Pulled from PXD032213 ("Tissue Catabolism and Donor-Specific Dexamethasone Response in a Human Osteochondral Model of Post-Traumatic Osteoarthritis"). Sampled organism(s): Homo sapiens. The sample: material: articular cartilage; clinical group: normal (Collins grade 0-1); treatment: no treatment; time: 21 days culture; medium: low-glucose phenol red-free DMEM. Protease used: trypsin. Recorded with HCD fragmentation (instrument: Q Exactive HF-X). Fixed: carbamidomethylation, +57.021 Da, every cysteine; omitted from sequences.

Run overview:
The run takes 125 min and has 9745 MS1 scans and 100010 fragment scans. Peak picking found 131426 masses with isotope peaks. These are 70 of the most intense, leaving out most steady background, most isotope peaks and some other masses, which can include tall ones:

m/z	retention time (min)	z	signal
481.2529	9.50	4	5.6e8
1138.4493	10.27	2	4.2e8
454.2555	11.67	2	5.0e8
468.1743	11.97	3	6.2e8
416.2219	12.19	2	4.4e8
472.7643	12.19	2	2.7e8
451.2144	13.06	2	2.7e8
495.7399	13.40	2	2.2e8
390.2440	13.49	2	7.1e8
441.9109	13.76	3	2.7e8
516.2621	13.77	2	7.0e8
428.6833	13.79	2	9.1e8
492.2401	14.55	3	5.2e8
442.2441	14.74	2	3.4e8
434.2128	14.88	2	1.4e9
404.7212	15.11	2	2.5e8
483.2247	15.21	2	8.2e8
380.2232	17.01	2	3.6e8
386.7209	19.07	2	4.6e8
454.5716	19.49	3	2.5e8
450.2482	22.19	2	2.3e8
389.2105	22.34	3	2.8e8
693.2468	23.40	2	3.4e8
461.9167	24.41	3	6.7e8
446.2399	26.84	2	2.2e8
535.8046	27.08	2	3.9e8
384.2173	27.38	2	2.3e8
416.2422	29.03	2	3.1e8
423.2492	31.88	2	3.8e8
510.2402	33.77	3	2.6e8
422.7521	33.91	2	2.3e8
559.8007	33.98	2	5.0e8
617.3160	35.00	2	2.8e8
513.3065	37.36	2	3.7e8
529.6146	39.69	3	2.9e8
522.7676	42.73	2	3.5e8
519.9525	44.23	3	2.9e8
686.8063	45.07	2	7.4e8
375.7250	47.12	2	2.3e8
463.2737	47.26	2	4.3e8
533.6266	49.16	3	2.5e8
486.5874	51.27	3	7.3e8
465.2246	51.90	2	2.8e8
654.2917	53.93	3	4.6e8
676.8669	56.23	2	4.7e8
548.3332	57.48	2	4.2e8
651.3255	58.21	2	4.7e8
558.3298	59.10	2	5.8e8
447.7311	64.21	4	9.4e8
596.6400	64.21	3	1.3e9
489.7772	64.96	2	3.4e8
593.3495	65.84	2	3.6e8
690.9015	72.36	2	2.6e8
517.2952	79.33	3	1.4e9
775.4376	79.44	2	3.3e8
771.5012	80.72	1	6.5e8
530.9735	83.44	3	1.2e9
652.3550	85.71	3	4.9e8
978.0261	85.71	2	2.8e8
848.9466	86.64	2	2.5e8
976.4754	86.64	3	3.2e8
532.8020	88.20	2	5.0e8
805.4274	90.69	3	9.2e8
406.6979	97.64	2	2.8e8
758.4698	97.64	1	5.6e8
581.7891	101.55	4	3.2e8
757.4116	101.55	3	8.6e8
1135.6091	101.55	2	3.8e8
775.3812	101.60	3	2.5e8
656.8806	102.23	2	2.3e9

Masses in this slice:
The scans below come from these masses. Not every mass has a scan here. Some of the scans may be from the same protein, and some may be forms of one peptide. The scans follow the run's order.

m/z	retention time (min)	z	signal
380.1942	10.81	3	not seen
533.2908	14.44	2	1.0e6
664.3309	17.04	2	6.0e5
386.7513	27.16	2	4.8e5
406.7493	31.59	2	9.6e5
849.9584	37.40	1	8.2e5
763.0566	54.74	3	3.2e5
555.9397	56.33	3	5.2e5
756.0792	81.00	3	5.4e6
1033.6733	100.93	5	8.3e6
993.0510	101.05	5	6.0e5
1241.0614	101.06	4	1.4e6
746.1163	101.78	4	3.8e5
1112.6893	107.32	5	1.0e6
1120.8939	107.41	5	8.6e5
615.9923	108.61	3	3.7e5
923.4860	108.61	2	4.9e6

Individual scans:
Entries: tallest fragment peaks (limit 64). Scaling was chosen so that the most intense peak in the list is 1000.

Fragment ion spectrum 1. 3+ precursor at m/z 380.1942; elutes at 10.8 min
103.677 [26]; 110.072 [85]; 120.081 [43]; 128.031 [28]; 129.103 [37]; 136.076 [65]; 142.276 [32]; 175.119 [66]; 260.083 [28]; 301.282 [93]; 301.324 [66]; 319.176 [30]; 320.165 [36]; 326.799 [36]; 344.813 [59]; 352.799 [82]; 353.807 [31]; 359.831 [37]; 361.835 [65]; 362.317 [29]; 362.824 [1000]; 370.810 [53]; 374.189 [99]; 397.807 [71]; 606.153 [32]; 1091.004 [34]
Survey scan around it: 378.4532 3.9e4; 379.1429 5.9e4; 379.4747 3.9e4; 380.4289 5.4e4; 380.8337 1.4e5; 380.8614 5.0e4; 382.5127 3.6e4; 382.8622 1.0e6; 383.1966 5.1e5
Identified fragments: none made
First choice: no confident match

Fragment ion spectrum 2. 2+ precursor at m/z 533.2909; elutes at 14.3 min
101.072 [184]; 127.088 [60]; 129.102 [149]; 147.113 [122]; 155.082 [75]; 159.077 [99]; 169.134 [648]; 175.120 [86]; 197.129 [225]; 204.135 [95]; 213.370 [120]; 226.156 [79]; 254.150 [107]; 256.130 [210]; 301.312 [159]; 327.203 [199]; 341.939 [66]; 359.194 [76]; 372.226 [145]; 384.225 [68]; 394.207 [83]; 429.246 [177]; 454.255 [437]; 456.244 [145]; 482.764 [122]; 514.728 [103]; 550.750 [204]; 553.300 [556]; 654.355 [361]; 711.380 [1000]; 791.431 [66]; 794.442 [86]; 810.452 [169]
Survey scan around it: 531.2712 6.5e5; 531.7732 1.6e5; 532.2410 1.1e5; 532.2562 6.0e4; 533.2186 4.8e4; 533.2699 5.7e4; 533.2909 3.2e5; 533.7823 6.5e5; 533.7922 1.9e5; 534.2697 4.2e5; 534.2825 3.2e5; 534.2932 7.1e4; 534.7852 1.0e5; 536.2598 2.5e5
Identified fragments:
147.113 y1 +K
204.135 y2 +G
372.226 y4 +PA
429.246 y5 +G
654.355 y7 +PQ
711.380 y8 +G
810.452 y9 +V
454.255 y10^2 +P
482.764 y11^2 +G
159.077 b2 +TG
256.130 b3 +P
129.102 y1-18
394.207 b5-18
127.088 internal GP-28
155.082 internal GP
169.134 internal PV-28
197.129 internal PV
254.150 internal GPV
101.072 immonium Q
First choice: TGPVGPQGPAGK
Reliability: 0.99

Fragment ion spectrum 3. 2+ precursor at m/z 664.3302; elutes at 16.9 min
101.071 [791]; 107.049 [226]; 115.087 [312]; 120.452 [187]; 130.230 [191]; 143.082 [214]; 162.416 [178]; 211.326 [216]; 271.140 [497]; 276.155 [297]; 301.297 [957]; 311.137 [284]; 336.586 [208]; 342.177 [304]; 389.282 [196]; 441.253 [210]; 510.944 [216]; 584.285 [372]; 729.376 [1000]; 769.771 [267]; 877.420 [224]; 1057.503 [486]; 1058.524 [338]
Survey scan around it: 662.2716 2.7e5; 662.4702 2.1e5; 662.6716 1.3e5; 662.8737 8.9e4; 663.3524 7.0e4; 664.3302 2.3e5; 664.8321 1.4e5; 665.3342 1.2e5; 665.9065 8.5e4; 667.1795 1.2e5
Identified fragments:
276.155 y2 +EK
729.376 y6
143.082 b2 +AA
271.140 b3 +Q
342.177 b4 +A
584.285 y10-18^2
115.087 a2
101.071 immonium Q
First choice: AAQAQEPQIDEK
Reliability: 0.90

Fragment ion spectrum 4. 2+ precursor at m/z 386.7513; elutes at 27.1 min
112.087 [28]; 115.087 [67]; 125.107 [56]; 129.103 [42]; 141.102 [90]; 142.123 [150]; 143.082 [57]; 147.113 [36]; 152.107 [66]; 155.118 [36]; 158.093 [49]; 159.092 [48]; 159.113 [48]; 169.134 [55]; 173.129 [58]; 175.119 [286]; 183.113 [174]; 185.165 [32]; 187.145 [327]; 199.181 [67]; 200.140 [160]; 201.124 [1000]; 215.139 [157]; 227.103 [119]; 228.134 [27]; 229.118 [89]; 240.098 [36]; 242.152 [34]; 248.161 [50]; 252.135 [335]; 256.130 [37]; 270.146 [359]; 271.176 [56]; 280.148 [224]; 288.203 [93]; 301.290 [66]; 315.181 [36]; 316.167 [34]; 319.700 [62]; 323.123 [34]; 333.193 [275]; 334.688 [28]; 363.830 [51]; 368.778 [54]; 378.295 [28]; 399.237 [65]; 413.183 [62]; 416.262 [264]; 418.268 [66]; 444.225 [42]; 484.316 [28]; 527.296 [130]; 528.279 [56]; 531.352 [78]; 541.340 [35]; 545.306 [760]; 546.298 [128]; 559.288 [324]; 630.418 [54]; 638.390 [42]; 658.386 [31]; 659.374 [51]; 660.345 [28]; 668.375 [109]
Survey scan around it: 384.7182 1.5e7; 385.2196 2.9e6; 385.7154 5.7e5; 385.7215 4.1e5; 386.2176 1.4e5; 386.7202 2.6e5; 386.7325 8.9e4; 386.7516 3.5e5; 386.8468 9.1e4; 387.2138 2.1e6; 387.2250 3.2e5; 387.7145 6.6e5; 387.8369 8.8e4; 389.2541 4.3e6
Identified fragments:
147.113 y1 +K
248.161 y2 +T
418.268 y4 +GL
531.352 y5 +I
630.418 y6 +V
143.082 b2 +AA
242.152 b3 +V
129.103 y1-18
201.124 y4-17^2
115.087 a2
First choice: AAVIGLTK
Reliability: 0.70
Runners-up: other (0.30)

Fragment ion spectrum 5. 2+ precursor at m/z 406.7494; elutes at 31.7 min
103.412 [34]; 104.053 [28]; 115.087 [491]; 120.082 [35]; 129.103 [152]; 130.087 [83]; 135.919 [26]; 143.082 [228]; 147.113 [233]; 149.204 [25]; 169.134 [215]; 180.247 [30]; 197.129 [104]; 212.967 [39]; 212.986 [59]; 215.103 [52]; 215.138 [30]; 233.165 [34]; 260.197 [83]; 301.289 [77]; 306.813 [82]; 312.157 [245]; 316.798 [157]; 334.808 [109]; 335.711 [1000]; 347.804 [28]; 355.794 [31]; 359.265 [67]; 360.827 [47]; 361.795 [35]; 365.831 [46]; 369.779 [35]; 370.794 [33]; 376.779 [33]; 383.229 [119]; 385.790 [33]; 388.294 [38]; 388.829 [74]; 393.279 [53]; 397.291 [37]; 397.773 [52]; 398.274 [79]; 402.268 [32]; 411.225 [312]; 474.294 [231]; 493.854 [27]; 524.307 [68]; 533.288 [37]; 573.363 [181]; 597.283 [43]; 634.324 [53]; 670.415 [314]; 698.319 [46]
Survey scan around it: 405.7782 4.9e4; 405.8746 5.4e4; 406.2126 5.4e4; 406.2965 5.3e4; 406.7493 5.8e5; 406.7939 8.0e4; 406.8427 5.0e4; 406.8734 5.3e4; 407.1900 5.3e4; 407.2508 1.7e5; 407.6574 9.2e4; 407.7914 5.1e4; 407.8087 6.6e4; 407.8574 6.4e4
Identified fragments:
147.113 y1 +K
260.197 y2 +L
359.265 y3 +V
474.294 y4 +D
573.363 y5 +V
670.415 y6 +P
335.711 y6^2
143.082 b2 +AA
129.103 y1-18
130.087 y1-17
115.087 a2
169.134 internal PV-28
197.129 internal PV
215.103 internal VD
312.157 internal PVD
411.225 internal PVDV
524.307 internal PVDVL
First choice: AAPVDVLK
Reliability: 0.99

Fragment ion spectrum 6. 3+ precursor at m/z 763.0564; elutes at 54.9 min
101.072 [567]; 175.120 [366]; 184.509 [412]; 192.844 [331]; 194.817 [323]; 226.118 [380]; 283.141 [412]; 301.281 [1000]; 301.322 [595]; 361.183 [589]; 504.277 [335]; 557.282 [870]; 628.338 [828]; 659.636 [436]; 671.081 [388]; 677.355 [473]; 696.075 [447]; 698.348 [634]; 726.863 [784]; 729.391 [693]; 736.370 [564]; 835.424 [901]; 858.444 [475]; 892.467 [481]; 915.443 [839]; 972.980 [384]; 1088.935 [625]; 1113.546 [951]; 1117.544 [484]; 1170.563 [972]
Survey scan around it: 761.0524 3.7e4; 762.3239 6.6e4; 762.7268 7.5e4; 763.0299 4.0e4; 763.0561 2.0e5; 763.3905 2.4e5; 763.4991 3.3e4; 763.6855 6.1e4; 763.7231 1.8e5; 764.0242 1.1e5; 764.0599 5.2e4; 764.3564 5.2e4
Identified fragments:
175.120 y1 +R
361.183 y3 +GE
628.338 y6 +GPI
729.391 y7 +T
858.444 y8 +E
915.443 y9 +G
1113.546 y11 +PT
557.282 y11^2
1170.563 y12 +G
698.348 y14^2 +PQ
726.863 y15^2 +G
736.370 b9
835.424 b10 +V
892.467 b11 +G
1117.544 b13 +PQ
226.118 internal PQ
283.141 internal GPQ
101.072 immonium Q
First choice: TGPP(+15.99)GPGGVVGPQGPTGETGPIGER
Reliability: 0.20
Runners-up: TGPPGP(+15.99)GGVVGPQGPTGETGPIGER (0.20); other (0.60)
Same sequence; the site is what is uncertain.

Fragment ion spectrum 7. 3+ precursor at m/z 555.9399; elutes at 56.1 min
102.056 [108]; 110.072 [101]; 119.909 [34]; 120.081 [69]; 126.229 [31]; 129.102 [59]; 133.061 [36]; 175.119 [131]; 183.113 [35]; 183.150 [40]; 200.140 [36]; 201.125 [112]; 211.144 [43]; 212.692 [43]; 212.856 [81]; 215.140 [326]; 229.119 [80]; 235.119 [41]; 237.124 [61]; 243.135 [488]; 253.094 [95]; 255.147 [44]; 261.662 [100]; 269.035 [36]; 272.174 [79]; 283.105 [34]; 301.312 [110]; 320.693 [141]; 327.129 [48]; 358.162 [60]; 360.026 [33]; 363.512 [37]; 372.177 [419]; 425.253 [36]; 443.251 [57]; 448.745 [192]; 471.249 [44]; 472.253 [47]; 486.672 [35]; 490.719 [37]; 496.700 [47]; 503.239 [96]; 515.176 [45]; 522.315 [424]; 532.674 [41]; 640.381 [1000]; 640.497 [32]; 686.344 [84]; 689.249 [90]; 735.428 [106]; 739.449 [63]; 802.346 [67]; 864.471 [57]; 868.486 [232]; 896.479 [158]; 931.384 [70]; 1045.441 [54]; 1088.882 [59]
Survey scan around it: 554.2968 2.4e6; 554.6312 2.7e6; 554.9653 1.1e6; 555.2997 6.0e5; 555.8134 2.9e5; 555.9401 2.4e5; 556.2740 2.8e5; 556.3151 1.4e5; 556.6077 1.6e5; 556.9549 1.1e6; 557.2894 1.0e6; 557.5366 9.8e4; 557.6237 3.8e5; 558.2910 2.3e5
Identified fragments:
175.119 y1 +R
522.315 y4 +PHL
261.662 y4^2
735.428 y6 +NV
864.471 y7 +E
253.094 b2 +HD
689.249 b6
802.346 b7 +L
931.384 b8 +E
358.162 internal DLE
102.056 immonium E
110.072 immonium H
120.081 immonium F
First choice: HDFSSDLENVPHLR
Reliability: 0.99

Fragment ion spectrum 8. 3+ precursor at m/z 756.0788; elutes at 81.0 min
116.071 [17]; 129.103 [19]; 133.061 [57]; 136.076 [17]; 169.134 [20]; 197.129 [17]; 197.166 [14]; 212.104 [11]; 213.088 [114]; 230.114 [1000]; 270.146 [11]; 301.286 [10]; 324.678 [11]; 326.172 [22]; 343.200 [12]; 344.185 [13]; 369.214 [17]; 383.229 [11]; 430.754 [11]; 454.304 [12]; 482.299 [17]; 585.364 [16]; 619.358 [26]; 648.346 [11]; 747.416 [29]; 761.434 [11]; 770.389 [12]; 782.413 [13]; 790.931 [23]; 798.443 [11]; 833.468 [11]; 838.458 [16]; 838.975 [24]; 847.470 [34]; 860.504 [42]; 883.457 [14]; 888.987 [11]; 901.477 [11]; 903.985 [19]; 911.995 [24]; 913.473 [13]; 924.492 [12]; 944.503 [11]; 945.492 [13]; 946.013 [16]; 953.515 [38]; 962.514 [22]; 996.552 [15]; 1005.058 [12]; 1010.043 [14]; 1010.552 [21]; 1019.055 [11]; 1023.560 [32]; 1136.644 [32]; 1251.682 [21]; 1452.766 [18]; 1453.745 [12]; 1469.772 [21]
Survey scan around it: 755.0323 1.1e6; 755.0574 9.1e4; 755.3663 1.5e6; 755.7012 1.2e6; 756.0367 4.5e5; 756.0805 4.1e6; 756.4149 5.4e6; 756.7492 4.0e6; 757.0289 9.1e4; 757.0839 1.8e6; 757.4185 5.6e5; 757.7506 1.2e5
Identified fragments:
838.458 y13^2
888.987 y14^2 +T
1019.055 y16^2 +FI
230.114 b2 +QT
1010.043 y16-18^2
1010.552 y16-17^2
212.104 b2-18
213.088 b2-17
First choice: QTFITWTQKNRLVQAFER
Reliability: 0.50
Runners-up: QTIFTWTQKNRLVQAFER (0.10); other (0.40)
The peaks leave doubt about the order of one residue pair.

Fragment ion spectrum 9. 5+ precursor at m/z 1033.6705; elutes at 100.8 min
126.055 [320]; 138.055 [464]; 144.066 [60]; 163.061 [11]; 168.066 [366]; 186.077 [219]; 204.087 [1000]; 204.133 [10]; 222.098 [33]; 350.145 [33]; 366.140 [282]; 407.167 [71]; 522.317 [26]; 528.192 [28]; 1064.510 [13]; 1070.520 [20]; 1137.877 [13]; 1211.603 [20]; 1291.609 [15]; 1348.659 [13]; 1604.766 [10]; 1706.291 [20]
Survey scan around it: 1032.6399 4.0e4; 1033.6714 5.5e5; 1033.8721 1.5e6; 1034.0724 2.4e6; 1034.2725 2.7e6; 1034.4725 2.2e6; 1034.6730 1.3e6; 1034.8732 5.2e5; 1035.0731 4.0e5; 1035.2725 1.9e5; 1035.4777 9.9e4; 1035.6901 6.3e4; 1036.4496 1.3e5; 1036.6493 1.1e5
Identified fragments: none made
First choice: no reliable match

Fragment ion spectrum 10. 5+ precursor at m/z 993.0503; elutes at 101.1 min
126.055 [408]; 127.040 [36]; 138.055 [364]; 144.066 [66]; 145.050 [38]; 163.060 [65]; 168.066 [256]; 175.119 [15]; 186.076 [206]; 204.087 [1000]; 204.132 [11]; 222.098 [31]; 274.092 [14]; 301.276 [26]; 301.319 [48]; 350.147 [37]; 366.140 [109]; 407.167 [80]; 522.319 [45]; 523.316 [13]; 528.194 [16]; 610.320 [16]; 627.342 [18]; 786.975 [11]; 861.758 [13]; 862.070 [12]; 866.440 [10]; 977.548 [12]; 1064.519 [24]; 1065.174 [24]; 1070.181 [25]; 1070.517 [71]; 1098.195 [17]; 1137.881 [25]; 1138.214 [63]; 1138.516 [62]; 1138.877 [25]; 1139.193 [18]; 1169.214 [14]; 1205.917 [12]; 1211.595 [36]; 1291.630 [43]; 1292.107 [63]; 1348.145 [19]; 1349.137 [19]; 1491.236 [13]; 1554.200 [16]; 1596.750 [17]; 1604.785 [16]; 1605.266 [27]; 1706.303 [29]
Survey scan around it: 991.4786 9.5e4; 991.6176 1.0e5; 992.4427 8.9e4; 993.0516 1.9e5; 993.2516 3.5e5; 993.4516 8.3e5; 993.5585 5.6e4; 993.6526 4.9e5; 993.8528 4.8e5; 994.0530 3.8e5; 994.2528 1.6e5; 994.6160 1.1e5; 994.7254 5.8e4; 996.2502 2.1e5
Identified fragments:
175.119 y1 +R
522.319 y4 +PHL
977.548 y8
1211.595 y21^2
1291.630 y22^2 +C
1348.145 y23^2 +I
1491.236 y26^2 +GTQ
627.342 b6
610.320 b6-17
138.055 HexNAc fragment
144.066 HexNAc fragment
168.066 HexNAc-2H2O
186.076 HexNAc-H2O
204.087 HexNAc
366.140 HexHexNAc
528.194 Hex2HexNAc
1070.181 Y0^3
1137.881 Y1^3
1604.785 Y0^2
1706.303 Y1^2
1070.517 Y0^3 iso1
1138.214 Y1^3 iso1
First choice: INGTQICPNDLVAFHDFSSDLENVPHLR with an N-glycan of about 1753 Da, composition not settled
Reliability: 0.90

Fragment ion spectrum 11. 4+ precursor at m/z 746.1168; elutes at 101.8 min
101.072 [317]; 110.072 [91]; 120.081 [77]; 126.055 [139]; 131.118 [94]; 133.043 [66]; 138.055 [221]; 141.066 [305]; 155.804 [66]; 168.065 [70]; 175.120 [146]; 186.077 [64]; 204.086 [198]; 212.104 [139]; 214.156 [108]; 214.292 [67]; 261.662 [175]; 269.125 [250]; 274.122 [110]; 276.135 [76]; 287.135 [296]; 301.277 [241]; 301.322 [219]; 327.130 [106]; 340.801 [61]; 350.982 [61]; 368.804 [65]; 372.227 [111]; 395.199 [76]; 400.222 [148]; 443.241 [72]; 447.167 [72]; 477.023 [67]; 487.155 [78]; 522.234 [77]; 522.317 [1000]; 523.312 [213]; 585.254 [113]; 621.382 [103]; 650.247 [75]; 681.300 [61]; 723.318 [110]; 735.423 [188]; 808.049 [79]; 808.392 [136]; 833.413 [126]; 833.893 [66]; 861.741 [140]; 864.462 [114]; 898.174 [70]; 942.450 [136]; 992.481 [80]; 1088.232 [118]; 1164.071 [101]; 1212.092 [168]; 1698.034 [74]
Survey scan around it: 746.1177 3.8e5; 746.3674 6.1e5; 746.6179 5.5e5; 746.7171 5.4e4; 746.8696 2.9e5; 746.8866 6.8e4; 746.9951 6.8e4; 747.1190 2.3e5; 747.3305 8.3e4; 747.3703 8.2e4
Against scan 7, the neutral mass is about 1315.64 Da heavier. The peaks in common include that scan's y1, y4, y4^2, y6 and y7.
Identified fragments:
175.120 y1 +R
522.317 y4 +PHL
261.662 y4^2
621.382 y5 +V
735.423 y6 +N
864.462 y7 +E
833.413 y14^2
942.450 y16^2 +AF
808.049 y21^3
287.135 b3 +GTQ
400.222 b4 +I
141.066 b2-18
269.125 b3-18
212.104 internal PN
274.122 internal IC
327.130 internal PND
101.072 immonium Q
110.072 immonium H
120.081 immonium F
133.043 immonium C(cam)
First choice: GTQICPNDLVAFHDFSSDLENVPHLR
Reliability: 0.90

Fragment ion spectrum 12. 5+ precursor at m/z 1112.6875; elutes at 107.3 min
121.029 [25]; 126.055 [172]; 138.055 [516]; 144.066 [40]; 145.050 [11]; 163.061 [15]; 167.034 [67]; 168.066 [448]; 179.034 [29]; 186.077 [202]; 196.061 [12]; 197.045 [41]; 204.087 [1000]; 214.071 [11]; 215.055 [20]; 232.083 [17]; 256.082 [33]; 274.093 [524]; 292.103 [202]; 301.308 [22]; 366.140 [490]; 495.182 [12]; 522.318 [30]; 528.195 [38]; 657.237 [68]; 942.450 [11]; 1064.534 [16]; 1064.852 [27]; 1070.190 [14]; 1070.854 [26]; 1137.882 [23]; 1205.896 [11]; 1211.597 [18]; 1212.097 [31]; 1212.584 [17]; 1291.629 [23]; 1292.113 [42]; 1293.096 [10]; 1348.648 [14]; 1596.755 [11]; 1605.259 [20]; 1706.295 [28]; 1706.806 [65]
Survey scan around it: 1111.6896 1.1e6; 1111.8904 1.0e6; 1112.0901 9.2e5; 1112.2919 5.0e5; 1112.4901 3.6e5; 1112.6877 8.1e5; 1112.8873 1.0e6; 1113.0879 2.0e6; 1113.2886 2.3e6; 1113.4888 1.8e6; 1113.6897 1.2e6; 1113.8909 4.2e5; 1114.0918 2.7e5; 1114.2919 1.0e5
Identified fragments: none made
First choice: unidentified

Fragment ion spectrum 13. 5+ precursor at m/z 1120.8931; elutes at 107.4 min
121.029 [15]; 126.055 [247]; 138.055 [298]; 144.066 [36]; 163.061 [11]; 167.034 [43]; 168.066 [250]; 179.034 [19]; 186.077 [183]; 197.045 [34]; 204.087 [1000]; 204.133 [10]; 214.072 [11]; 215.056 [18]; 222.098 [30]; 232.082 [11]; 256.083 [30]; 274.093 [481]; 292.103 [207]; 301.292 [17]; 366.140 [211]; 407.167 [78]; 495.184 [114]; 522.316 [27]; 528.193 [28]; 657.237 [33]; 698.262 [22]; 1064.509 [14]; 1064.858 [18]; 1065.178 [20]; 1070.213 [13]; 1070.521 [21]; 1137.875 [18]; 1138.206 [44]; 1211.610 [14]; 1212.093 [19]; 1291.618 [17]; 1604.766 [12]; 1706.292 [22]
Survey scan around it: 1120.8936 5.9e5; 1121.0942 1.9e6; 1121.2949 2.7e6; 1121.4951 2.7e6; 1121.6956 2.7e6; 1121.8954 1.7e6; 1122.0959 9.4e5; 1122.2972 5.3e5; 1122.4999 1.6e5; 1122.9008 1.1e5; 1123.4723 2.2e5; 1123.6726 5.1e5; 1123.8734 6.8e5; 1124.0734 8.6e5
Identified fragments: none made
First choice: no reliable match

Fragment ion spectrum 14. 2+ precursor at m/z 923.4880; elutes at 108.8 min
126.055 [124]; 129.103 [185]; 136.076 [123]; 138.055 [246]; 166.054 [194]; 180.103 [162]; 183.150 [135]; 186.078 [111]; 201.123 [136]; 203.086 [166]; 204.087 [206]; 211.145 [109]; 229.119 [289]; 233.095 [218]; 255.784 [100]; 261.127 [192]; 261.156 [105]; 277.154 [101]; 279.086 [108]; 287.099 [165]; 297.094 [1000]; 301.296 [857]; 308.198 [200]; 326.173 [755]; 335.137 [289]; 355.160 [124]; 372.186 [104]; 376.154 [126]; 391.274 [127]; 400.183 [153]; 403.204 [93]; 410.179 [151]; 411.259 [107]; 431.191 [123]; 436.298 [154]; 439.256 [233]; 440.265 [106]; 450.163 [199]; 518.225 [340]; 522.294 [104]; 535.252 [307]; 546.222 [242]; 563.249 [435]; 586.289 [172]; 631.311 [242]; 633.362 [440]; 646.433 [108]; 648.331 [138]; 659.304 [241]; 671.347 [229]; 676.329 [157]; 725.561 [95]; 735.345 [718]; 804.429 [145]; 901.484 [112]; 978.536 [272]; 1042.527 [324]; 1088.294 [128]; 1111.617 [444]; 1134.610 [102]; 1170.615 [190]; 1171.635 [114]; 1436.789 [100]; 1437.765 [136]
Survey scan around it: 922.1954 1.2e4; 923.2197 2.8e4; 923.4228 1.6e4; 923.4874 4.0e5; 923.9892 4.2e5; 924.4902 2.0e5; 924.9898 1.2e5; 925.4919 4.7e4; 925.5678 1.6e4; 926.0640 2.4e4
Identified fragments:
166.054 y1 +M(+15.99)
297.094 y2 +M
410.179 y3 +L
735.345 y6 +PLD
1042.527 y9 +PPI
1170.615 y10 +K
229.119 b2 +LD
400.183 b4 +GN
563.249 b5 +Y
676.329 b6 +L
804.429 b7 +K
901.484 b8 +P
1111.617 b10 +PI
1436.789 b13 +PLD
233.095 y2-64
279.086 y2-18
671.347 y6-64
978.536 y9-64
633.362 y11-18^2
546.222 b5-17
659.304 b6-17
201.123 a2
372.186 a4
535.252 a5
287.099 internal DGN
308.198 internal PPI
326.173 internal PLD
335.137 internal GNY
439.256 internal IPLD
450.163 internal DGNY
136.076 immonium Y
First choice: LDGNYLKPPIPLDLMM(+15.99)
Reliability: 0.95

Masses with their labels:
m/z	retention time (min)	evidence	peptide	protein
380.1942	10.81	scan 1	not assigned	-
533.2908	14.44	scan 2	TGPVGPQGPAGK	COL11A1
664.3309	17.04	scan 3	AAQAQEPQIDEK	a variant or close relative of COL11A1
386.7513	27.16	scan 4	AAVIGLTK (uncertain)	BDH2, if the peptide is right
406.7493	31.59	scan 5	AAPVDVLK	COL11A1
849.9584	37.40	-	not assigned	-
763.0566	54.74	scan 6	TGPP(+15.99)GPGGVVGPQGPTGETGPIGER (only a guess)	COL11A1, if the peptide is right
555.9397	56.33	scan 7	HDFSSDLENVPHLR	PRELP
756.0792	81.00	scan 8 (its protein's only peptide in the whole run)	QTFITWTQKNRLVQAFER (only a guess)	DUXB, if the peptide is right (rests on one peptide)
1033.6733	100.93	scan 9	not assigned	-
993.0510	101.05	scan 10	INGTQICPNDLVAFHDFSSDLENVPHLR carrying about 1753 Da of N-glycan of unsettled composition	PRELP
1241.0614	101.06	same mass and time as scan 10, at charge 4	INGTQICPNDLVAFHDFSSDLENVPHLR plus an N-glycan near 1753 Da; its composition is open	PRELP
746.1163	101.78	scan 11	GTQICPNDLVAFHDFSSDLENVPHLR	PRELP
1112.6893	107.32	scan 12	not assigned	-
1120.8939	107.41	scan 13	not assigned	-
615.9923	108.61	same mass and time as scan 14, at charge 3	LDGNYLKPPIPLDLMM(+15.99)	PRELP
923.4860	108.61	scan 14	LDGNYLKPPIPLDLMM(+15.99)	PRELP

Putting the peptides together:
- Scans 2, 3 and 5: 3 peptides of Collagen alpha-1(XI) chain (COL11A1, P12107) or of its close relatives. Scan 6 may belong here too.
- Scans 7, 10, 11 and 14: 4 peptides of Prolargin (PRELP, P51888). These scans cover residues 326-353 and 357-372 of its 382 residues.